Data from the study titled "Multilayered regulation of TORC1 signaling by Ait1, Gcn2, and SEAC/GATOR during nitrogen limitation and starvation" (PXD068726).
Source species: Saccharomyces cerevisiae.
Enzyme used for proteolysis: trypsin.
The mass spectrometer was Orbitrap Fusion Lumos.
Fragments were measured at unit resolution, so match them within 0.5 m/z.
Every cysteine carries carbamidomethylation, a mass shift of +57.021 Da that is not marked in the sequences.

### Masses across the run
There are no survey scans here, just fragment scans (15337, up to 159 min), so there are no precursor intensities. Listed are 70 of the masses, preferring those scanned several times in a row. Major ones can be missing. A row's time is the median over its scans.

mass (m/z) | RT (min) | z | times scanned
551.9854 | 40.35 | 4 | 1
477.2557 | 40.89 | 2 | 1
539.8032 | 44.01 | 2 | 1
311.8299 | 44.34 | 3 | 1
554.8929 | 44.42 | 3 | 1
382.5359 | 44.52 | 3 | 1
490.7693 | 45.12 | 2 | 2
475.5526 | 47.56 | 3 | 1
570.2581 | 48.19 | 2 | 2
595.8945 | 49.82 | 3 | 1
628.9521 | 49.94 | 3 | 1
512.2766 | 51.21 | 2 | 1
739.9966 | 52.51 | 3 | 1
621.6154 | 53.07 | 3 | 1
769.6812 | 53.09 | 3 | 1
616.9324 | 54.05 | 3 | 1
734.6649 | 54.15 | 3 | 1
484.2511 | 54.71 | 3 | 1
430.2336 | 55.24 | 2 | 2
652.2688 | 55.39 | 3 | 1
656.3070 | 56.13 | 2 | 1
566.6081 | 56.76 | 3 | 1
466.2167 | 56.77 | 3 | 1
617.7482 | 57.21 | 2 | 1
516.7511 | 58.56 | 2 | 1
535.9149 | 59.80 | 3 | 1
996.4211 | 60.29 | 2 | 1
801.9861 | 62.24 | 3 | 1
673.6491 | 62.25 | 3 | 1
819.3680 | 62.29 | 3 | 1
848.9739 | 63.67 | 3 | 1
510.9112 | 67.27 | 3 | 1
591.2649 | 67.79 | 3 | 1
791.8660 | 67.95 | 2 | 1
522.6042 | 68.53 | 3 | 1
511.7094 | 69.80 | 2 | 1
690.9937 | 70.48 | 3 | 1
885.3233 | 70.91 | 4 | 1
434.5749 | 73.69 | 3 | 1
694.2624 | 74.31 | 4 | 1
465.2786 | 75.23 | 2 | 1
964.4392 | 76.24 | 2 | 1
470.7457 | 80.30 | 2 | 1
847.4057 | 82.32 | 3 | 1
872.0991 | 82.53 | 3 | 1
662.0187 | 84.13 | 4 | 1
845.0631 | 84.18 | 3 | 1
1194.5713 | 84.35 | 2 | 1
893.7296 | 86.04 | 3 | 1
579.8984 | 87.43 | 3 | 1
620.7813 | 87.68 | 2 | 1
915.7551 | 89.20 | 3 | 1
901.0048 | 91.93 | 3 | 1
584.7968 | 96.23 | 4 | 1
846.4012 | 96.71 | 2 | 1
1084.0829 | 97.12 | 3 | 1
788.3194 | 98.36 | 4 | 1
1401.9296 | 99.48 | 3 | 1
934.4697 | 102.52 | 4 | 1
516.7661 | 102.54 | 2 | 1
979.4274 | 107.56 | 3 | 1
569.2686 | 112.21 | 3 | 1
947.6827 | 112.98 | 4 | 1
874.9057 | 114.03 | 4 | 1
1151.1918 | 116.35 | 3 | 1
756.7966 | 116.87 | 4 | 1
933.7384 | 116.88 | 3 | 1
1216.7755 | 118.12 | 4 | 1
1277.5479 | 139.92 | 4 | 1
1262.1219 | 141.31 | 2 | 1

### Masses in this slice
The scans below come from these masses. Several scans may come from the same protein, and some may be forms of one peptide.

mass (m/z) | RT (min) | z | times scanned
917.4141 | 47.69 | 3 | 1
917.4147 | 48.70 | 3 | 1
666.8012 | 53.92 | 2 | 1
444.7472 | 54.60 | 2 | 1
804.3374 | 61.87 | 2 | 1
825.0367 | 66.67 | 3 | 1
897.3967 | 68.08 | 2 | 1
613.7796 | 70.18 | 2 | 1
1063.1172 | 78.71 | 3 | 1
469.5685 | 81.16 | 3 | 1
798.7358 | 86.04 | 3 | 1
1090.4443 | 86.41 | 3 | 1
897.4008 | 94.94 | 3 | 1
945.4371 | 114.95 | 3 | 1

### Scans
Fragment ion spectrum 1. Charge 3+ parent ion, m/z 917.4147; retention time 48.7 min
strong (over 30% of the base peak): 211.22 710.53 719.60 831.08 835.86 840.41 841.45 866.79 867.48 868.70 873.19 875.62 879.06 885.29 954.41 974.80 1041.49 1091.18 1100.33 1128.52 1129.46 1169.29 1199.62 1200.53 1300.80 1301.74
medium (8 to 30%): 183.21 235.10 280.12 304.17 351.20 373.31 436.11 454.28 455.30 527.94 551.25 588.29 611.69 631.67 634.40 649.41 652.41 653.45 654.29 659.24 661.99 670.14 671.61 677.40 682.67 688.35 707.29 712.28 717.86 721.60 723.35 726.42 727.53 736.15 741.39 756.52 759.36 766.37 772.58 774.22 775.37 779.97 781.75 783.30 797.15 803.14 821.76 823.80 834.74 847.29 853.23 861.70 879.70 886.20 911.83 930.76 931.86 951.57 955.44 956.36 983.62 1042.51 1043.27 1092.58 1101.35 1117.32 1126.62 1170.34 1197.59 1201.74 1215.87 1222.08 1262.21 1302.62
Possible identities:
  LPSSS(ph)PHSQAPSGHTASSSTNTSSTTR [tentative]
  LPSSSPHS(ph)QAPSGHTASSSTNTSSTTR [speculative]
  LPS(ph)SSPHSQAPSGHTASSSTNTSSTTR [speculative]
  LPSS(ph)SPHSQAPSGHTASSSTNTSSTTR [speculative]
Peak labels under the best match: 652.41 -> y6 | 766.37 -> y7 | 867.48 -> y8 | 954.41 -> y9 | 1041.49 -> y10 | 1128.52 -> y11 | 1199.62 -> y12 | 1300.80 -> y13 | 719.60 -> y14^2 | 875.62 -> y18^2 | 211.22 -> b2 | 649.41 -> b6 | 873.19 -> b8 | 280.12 -> b3-H2O | 454.28 -> b5-H3PO4 | 688.35 -> b7-H3PO4 | 727.53 -> b15-H3PO4^2 | 183.21 -> a2 | 551.25 -> y5 or b6-H3PO4 | 1100.33 -> y22^2 or b22^2 | 955.44 -> y9 iso1 | 1042.51 -> y10 iso1 | 1129.46 -> y11 iso1 | 1200.53 -> y12 iso1 | 1301.74 -> y13 iso1

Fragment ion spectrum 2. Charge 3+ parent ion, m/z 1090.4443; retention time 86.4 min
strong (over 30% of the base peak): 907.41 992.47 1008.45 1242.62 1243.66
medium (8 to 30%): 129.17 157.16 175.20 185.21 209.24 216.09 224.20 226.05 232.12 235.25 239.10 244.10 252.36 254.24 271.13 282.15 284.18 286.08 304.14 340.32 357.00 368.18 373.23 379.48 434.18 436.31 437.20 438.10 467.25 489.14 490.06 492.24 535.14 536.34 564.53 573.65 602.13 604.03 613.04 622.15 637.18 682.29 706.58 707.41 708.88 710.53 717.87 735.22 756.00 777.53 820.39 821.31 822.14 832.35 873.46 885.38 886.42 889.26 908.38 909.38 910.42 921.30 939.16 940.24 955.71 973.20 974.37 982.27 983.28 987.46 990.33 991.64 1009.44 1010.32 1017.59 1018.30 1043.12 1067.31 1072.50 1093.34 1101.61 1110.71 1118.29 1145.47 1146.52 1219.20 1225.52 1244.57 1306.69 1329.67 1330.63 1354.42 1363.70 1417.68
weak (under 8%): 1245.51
Possible identities:
  SPS(ph)NSS(ph)LNTSVASSNEESSPHTSNCLEER as its M+2 isotope [speculative]
  SPS(ph)NSSLNTS(ph)VASSNEESSPHTSNCLEER as its M+2 isotope [speculative]
  SPS(ph)NS(ph)SLNTSVASSNEESSPHTSNCLEER as its M+2 isotope [speculative]
  SPS(ph)NSSLNT(ph)SVASSNEESSPHTSNCLEER as its M+2 isotope [speculative]
Peak labels under the best match: 175.20 -> y1 | 304.14 -> y2 | 820.39 -> y6 | 907.41 -> y7 | 1008.45 -> y8 | 1145.47 -> y9 | 1242.62 -> y10 | 1329.67 -> y11 | 708.88 -> y12^2 | 1017.59 -> y18^2 | 1110.71 -> y20^2 | 185.21 -> b2 | 1225.52 -> y10-NH3 | 254.24 -> b3-H3PO4 | 368.18 -> b4-H3PO4 | 157.16 -> a2 or y1-H2O | 821.31 -> y6 iso1 | 908.38 -> y7 iso1 | 1009.44 -> y8 iso1 | 1243.66 -> y10 iso1

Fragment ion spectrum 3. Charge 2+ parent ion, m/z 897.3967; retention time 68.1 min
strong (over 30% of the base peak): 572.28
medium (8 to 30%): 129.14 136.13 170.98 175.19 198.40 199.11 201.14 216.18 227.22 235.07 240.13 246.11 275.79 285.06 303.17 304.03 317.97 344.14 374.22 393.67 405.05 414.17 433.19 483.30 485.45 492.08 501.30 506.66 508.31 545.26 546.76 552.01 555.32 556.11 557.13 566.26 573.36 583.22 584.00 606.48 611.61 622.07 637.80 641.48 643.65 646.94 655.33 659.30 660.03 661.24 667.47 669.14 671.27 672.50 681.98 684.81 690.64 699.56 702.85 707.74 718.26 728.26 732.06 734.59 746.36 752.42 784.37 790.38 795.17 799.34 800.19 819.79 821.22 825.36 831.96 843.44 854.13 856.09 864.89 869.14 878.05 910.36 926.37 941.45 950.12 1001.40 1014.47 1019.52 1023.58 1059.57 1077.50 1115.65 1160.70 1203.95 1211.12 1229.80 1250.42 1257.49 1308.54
Possible identities:
  QSSFSTGSASTT(ph)PTQAR [fair]
  QSSFSTGSAS(ph)TTPTQAR [speculative]
  QSSFSTGSAST(ph)TPTQAR [speculative]
Peak labels under the best match: 175.19 -> y1 | 246.11 -> y2 | 374.22 -> y3 | 572.28 -> y5 | 941.45 -> y8 | 1257.49 -> y12 | 216.18 -> b2 | 303.17 -> b3 | 655.33 -> y6-H3PO4 | 843.44 -> y8-H3PO4 | 1001.40 -> y10-H3PO4 | 199.11 -> b2-NH3 | 285.06 -> b3-H2O | 433.19 -> b4-NH3 | 573.36 -> y5 iso1

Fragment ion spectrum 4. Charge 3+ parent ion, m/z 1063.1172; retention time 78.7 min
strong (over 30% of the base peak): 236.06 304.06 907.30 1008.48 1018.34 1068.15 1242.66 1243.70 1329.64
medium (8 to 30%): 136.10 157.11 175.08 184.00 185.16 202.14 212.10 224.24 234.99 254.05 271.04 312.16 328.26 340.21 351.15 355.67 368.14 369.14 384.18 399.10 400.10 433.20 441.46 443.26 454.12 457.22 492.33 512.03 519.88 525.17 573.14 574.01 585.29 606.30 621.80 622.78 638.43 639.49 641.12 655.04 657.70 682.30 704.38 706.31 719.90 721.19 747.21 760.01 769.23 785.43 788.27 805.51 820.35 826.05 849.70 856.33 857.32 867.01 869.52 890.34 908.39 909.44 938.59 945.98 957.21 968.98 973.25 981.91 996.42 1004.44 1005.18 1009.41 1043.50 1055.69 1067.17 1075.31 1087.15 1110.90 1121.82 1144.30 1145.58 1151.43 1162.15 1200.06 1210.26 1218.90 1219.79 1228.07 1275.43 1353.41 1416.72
Possible identities:
  SPSNSS(ph)LNTSVASSNEESSPHTSNCLEER [tentative]
  SPSNS(ph)SLNTSVASSNEESSPHTSNCLEER [speculative]
  SPS(ph)NSSLNTSVASSNEESSPHTSNCLEER [speculative]
  S(ph)PSNSSLNTSVASSNEESSPHTSNCLEER [speculative]
Peak labels under the best match: 175.08 -> y1 | 304.06 -> y2 | 433.20 -> y3 | 706.31 -> y5 | 820.35 -> y6 | 907.30 -> y7 | 1008.48 -> y8 | 1145.58 -> y9 | 1242.66 -> y10 | 1329.64 -> y11 | 1416.72 -> y12 | 938.59 -> y16^2 | 981.91 -> y17^2 | 1067.17 -> y19^2 | 185.16 -> b2 | 890.34 -> y7-NH3 | 254.05 -> b3-H2O | 368.14 -> b4-H2O | 157.11 -> a2 or y1-H2O | 908.39 -> y7 iso1 | 1009.41 -> y8 iso1 | 1243.70 -> y10 iso1

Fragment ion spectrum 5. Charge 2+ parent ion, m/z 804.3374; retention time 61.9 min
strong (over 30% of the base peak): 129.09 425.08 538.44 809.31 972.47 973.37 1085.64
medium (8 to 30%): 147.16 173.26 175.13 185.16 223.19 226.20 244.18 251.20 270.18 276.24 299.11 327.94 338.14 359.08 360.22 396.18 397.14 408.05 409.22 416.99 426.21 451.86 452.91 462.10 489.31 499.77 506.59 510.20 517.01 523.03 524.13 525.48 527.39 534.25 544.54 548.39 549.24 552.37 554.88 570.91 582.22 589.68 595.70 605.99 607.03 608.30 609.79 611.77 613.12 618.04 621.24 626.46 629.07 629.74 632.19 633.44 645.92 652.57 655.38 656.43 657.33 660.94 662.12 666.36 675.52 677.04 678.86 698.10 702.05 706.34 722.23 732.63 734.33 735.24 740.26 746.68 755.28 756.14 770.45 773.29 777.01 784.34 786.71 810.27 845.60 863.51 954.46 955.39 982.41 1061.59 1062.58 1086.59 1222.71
Possible identities:
  S(ph)MSHIYSTSNSASR [good]
  SMS(ph)HIYSTSNSASR [speculative]
Peak labels under the best match: 175.13 -> y1 | 534.25 -> y5 | 621.24 -> y6 | 809.31 -> y8 | 972.47 -> y9 | 1085.64 -> y10 | 1222.71 -> y11 | 611.77 -> y11^2 | 299.11 -> b2 | 523.03 -> b4 | 954.46 -> y9-H2O | 425.08 -> b4-H3PO4 | 426.21 -> b4-H3PO4 iso1 | 810.27 -> y8 iso1 | 973.37 -> y9 iso1 | 1086.59 -> y10 iso1

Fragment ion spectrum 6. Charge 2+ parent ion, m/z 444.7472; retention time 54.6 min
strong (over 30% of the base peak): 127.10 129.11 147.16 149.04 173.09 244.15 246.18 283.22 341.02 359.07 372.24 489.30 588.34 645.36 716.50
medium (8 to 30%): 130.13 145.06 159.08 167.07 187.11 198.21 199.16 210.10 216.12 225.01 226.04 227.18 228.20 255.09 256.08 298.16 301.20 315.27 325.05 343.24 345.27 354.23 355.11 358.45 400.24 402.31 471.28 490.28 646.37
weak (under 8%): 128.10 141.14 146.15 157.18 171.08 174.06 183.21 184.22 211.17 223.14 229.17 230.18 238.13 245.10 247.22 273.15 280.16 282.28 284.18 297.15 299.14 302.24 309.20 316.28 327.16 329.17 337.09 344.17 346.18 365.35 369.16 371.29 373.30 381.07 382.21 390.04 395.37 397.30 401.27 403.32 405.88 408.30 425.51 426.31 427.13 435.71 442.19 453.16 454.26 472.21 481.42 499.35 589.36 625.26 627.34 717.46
Possible identities:
  GDAGVSGVVK [firm]
Peak labels: 147.16 -> y1 | 246.18 -> y2 | 345.27 -> y3 | 402.31 -> y4 | 489.30 -> y5 | 588.34 -> y6 | 645.36 -> y7 | 716.50 -> y8 | 359.07 -> y8^2 | 173.09 -> b2 | 244.15 -> b3 | 301.20 -> b4 | 400.24 -> b5 | 129.11 -> y1-H2O | 228.20 -> y2-H2O | 471.28 -> y5-H2O | 283.22 -> b4-H2O | 382.21 -> b5-H2O | 145.06 -> a2 | 216.12 -> a3 | 273.15 -> a4 | 401.27 -> b5 iso1 | 403.32 -> y4 iso1 | 472.21 -> y5-H2O iso1 | 490.28 -> y5 iso1 | 589.36 -> y6 iso1 | 646.37 -> y7 iso1 | 717.46 -> y8 iso1

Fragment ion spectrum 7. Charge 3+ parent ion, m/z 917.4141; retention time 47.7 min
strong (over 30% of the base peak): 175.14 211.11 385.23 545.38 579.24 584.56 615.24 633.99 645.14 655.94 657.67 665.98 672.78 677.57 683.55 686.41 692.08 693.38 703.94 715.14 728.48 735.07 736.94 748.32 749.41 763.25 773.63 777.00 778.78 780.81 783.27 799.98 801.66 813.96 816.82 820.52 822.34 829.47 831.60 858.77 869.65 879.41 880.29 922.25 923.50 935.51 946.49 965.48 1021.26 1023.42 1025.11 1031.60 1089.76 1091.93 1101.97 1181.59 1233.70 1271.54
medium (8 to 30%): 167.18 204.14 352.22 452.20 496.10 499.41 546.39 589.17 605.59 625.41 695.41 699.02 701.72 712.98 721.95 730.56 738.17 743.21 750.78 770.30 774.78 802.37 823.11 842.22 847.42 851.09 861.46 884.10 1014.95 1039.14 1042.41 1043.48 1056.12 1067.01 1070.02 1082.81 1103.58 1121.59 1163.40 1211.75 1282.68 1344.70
Possible identities:
  LPSSSPHSQAPSGHTASSSTNTS(ph)STTR [tentative]
  LPSSSPHSQAPSGHTASSSTNTSS(ph)TTR [speculative]
  LPSSSPHSQAPSGHTASSSTNT(ph)SSTTR [speculative]
  LPSSSPHSQAPSGHTASSSTNTSST(ph)TR [speculative]
Peak labels under the best match: 175.14 -> y1 | 1121.59 -> y10 | 831.60 -> y16^2 | 1091.93 -> y21^2 | 211.11 -> b2 | 385.23 -> b4 | 545.38 -> b11^2 | 589.17 -> b12^2 | 1233.70 -> b13 | 858.77 -> b18^2 | 748.32 -> y7-H3PO4 | 1181.59 -> y12-H3PO4 | 1282.68 -> y13-H3PO4 | 1042.41 -> y21-H3PO4^2 | 847.42 -> y25^3 or y26-H3PO4^3 | 1023.42 -> y20^2 or y10-H3PO4

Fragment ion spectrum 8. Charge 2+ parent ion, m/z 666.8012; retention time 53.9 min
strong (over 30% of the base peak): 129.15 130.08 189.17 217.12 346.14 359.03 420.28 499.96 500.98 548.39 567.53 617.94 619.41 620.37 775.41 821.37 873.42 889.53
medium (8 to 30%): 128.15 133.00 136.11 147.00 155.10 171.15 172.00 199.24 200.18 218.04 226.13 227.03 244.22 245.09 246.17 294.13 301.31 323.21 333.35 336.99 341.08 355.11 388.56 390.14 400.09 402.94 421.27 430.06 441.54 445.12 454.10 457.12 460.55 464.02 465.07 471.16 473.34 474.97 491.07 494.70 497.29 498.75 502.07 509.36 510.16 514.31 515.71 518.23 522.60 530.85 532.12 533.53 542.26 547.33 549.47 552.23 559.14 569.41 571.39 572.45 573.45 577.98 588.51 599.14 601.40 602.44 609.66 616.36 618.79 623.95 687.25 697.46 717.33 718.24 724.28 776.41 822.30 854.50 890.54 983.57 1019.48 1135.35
Possible identities:
  TDENGVAKGS(ph)FK [firm]
Peak labels: 147.00 -> y1 | 294.13 -> y2 | 518.23 -> y4 | 717.33 -> y6 | 359.03 -> y6^2 | 873.42 -> y8 | 217.12 -> b2 | 346.14 -> b3 | 687.25 -> b7 | 129.15 -> y1-H2O | 420.28 -> y4-H3PO4 | 548.39 -> y5-H3PO4 | 619.41 -> y6-H3PO4 | 775.41 -> y8-H3PO4 | 889.53 -> y9-H3PO4 | 567.53 -> y11-H3PO4^2 | 599.14 -> b6-NH3 | 854.50 -> b9-H2O | 189.17 -> a2 | 616.36 -> b6 or y11^2 | 617.94 -> prec-H3PO4^2 | 421.27 -> y4-H3PO4 iso1 | 549.47 -> y5-H3PO4 iso1 | 620.37 -> y6-H3PO4 iso1 | 776.41 -> y8-H3PO4 iso1 | 890.54 -> y9-H3PO4 iso1

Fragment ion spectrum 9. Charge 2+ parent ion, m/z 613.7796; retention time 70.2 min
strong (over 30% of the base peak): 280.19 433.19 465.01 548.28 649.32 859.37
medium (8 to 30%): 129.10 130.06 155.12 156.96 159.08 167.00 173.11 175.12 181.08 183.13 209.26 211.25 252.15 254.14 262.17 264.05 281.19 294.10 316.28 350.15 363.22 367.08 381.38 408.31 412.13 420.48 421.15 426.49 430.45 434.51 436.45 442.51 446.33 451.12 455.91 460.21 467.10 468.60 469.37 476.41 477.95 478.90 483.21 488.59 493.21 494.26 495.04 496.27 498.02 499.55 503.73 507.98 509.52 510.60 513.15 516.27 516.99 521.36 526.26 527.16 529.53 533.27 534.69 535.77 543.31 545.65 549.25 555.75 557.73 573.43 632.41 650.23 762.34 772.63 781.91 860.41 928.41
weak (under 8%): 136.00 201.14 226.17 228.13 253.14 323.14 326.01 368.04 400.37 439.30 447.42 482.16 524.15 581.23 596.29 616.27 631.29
Possible identities:
  LSS(ph)PLTDSGNR [fair]
  LS(ph)SPLTDSGNR [speculative]
Peak labels under the best match: 175.12 -> y1 | 433.19 -> y4 | 548.28 -> y5 | 649.32 -> y6 | 762.34 -> y7 | 859.37 -> y8 | 201.14 -> b2 | 465.01 -> b4 | 631.29 -> y6-H2O | 928.41 -> y9-H3PO4 | 183.13 -> b2-H2O | 350.15 -> b3-H2O | 367.08 -> b4-H3PO4 | 581.23 -> b6-H3PO4 | 173.11 -> a2 | 549.25 -> y5 iso1 | 650.23 -> y6 iso1 | 860.41 -> y8 iso1

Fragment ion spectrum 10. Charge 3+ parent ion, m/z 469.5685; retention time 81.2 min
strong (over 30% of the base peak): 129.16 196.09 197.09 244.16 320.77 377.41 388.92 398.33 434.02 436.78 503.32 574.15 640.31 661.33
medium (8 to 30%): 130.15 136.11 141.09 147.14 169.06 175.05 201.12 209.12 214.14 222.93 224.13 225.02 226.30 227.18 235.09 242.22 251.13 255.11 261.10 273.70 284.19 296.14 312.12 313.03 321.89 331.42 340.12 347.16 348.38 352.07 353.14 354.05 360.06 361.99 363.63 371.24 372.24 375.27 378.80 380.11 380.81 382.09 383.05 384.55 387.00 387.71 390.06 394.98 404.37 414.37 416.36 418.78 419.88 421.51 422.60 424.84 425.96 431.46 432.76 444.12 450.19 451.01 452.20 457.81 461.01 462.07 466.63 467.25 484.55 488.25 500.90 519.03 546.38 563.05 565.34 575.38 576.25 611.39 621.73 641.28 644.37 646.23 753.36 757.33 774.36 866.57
Possible identities:
  ANS(ph)STLIHQLSR [tentative]
  ANSS(ph)TLIHQLSR [speculative]
  ANSST(ph)LIHQLSR [speculative]
Peak labels under the best match: 175.05 -> y1 | 375.27 -> y3 | 503.32 -> y4 | 640.31 -> y5 | 320.77 -> y5^2 | 753.36 -> y6 | 377.41 -> y6^2 | 866.57 -> y7 | 434.02 -> y7^2 | 484.55 -> y8^2 | 611.39 -> y10^2 | 353.14 -> b3 | 255.11 -> b3-H3PO4 | 436.78 -> prec-H3PO4^3 | 641.28 -> y5 iso1

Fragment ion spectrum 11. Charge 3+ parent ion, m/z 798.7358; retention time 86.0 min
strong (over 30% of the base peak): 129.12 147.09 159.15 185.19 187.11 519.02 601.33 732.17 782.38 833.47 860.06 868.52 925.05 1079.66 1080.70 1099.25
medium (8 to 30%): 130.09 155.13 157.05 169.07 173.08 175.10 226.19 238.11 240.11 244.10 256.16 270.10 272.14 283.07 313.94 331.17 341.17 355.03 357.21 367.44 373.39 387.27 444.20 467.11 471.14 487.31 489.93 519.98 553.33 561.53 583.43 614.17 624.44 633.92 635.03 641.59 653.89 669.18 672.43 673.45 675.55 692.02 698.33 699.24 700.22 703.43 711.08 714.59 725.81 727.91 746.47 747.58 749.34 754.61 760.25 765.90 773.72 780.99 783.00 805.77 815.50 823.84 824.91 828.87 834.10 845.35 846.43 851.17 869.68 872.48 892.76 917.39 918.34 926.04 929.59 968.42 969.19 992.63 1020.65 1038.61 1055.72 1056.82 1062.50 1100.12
Possible identities:
  VSSSSIATTGS(ph)QESFVARPFKK [good]
  VSSSSIATTGSQES(ph)FVARPFKK [speculative]
Peak labels under the best match: 147.09 -> y1 | 675.55 -> y5 | 746.47 -> y6 | 845.35 -> y7 | 992.63 -> y8 | 1079.66 -> y9 | 669.18 -> y11^2 | 780.99 -> y13^2 | 917.39 -> y16^2 | 187.11 -> b2 | 824.91 -> b16^2 | 129.12 -> y1-H2O | 732.17 -> y13-H3PO4^2 | 782.38 -> y14-H3PO4^2 | 868.52 -> y16-H3PO4^2 | 925.05 -> y17-H3PO4^2 | 1099.25 -> y21-H3PO4^2 | 169.07 -> b2-H2O | 256.16 -> b3-H2O | 159.15 -> a2

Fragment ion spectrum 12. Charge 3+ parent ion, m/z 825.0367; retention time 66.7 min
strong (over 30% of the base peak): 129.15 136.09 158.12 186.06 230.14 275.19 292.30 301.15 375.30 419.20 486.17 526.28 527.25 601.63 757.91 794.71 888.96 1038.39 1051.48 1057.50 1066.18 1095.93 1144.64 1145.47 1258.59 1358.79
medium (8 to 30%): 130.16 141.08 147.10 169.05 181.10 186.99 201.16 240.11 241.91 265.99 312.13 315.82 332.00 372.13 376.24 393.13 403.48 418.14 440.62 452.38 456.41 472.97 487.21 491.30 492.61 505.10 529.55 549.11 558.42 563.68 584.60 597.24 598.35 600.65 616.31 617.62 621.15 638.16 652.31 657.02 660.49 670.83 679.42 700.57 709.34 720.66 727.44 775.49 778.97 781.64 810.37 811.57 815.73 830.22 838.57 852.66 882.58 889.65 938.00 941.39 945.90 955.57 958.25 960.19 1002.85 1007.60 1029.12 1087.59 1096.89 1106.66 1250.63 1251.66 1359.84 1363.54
Possible identities:
  NADANLGVEKIDSNDSS(ph)EDGSKK [tentative]
  NADANLGVEKIDSNDS(ph)SEDGSKK [speculative]
  NADANLGVEKIDS(ph)NDSSEDGSKK [speculative]
  NADANLGVEKIDSNDSSEDGS(ph)KK [speculative]
Peak labels under the best match: 147.10 -> y1 | 275.19 -> y2 | 419.20 -> y4 | 830.22 -> y7 | 938.00 -> y17^2 | 1051.48 -> y19^2 | 1144.64 -> y21^2 | 186.06 -> b2 | 301.15 -> b3 | 372.13 -> b4 | 486.17 -> b5 | 778.97 -> b15^2 | 129.15 -> y1-H2O | 1363.54 -> y13-H3PO4 | 888.96 -> y17-H3PO4^2 | 169.05 -> b2-NH3 | 1007.60 -> b20-H3PO4^2 | 158.12 -> a2

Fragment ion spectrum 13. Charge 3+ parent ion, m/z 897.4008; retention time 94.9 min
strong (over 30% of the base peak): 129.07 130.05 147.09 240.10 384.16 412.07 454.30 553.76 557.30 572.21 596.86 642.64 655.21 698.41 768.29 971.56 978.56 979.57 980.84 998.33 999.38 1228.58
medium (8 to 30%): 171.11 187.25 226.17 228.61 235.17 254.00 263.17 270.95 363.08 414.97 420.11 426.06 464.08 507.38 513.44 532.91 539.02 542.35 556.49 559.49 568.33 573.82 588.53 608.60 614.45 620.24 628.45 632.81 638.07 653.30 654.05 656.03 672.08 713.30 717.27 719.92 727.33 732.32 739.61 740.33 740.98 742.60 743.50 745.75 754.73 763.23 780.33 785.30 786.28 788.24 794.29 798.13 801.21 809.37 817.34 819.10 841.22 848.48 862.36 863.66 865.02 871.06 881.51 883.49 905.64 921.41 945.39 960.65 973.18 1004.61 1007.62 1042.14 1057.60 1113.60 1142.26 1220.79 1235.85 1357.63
Possible identities:
  RNIS(ph)MALDDDDEEKPSWTSSVSK [firm]
Peak labels: 147.09 -> y1 | 420.11 -> y4 | 507.38 -> y5 | 794.29 -> y7 | 881.51 -> y8 | 978.56 -> y9 | 553.76 -> y10^2 | 740.33 -> y13^2 | 798.13 -> y14^2 | 270.95 -> b2 | 384.16 -> b3 | 905.64 -> b15^2 | 1042.14 -> b17^2 | 768.29 -> b7-H3PO4 | 883.49 -> b8-H3PO4 | 998.33 -> b9-H3PO4 | 557.30 -> b10-H3PO4^2 | 1357.63 -> b12-H3PO4 | 129.07 -> a1 or y1-H2O | 1228.58 -> b11-H3PO4 or b21^2 | 865.02 -> prec-H3PO4^3 | 979.57 -> y9 iso1 | 999.38 -> b9-H3PO4 iso1

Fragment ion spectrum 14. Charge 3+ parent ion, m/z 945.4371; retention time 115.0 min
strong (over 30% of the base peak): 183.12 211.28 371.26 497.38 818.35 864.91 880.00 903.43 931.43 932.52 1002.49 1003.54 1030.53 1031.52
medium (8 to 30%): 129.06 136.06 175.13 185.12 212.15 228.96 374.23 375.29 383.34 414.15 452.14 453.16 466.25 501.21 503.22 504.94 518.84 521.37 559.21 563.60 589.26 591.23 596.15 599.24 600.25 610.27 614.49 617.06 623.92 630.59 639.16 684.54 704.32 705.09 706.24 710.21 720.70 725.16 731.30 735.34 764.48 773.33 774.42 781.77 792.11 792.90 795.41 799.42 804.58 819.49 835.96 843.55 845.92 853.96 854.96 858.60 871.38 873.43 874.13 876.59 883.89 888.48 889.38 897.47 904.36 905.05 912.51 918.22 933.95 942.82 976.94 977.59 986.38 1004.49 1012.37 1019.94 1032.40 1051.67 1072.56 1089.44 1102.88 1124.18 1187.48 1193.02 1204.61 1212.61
Possible identities:
  SRETDDNIVPLYENSNDYIGS(ph)PVR as its M+1 isotope [firm]
Peak labels: 175.13 -> y1 | 371.26 -> y3 | 871.38 -> y7 | 986.38 -> y8 | 1187.48 -> y10 | 589.26 -> b5 | 704.32 -> b6 | 818.35 -> b7 | 931.43 -> b8 | 466.25 -> b8^2 | 1030.53 -> b9 | 497.38 -> y5-H3PO4 | 888.48 -> y8-H3PO4 | 1002.49 -> y9-H3PO4 | 1212.61 -> a11 | 903.43 -> a8 or y16-H3PO4^2 | 912.51 -> prec-H3PO4^3 | 136.06 -> imm(Y) | 819.49 -> b7 iso1 | 932.52 -> b8 iso1 | 1003.54 -> y9-H3PO4 iso1 | 1031.52 -> b9 iso1

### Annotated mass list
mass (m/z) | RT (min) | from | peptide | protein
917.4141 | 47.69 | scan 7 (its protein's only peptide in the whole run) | LPSSSPHSQAPSGHTASSSTNTS(ph)STTR (site uncertain) | RSP5 (rests on one peptide)
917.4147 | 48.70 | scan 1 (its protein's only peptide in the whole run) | LPSSS(ph)PHSQAPSGHTASSSTNTSSTTR (site uncertain) | RSP5 (rests on one peptide)
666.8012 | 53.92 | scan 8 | TDENGVAKGS(ph)FK | SOD1
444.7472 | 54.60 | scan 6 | GDAGVSGVVK | SOD1
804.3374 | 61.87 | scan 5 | S(ph)MSHIYSTSNSASR (site uncertain) | ROM2
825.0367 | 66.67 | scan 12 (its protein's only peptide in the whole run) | NADANLGVEKIDSNDSS(ph)EDGSKK (site uncertain) | SET5 (rests on one peptide)
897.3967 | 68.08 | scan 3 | QSSFSTGSASTT(ph)PTQAR (site uncertain) | ROM2
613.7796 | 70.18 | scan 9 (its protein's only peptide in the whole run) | LSS(ph)PLTDSGNR (site uncertain) | TRM2 (rests on one peptide)
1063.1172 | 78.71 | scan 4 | SPSNSS(ph)LNTSVASSNEESSPHTSNCLEER (site uncertain) | ISF1
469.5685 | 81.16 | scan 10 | ANS(ph)STLIHQLSR (site uncertain) | ISF1
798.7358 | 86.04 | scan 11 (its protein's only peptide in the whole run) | VSSSSIATTGS(ph)QESFVARPFKK (site uncertain) | SMY1 (rests on one peptide)
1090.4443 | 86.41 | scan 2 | SPS(ph)NSS(ph)LNTSVASSNEESSPHTSNCLEER as its M+2 isotope (only a guess) | ISF1, if the peptide is right
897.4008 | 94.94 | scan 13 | RNIS(ph)MALDDDDEEKPSWTSSVSK | ROM2
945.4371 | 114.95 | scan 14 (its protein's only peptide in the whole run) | SRETDDNIVPLYENSNDYIGS(ph)PVR as its M+1 isotope | YMR155W (rests on one peptide)

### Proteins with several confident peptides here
- Scans 3, 5 and 13: 3 peptides of RHO1 GDP-GTP exchange protein 2 (ROM2, P51862). These scans cover residues 144-157, 205-221 and 625-647 of its 1356 residues.
- Scans 4 and 10: 2 peptides of Increasing suppression factor 1 (ISF1, P32488). These scans cover residues 117-128 and 292-320 of its 338 residues. Scan 2 may belong here too.
- Scans 6 and 8: 2 peptides of Superoxide dismutase [Cu-Zn] (SOD1, P00445). These scans cover residues 10-19 and 90-101 of its 154 residues.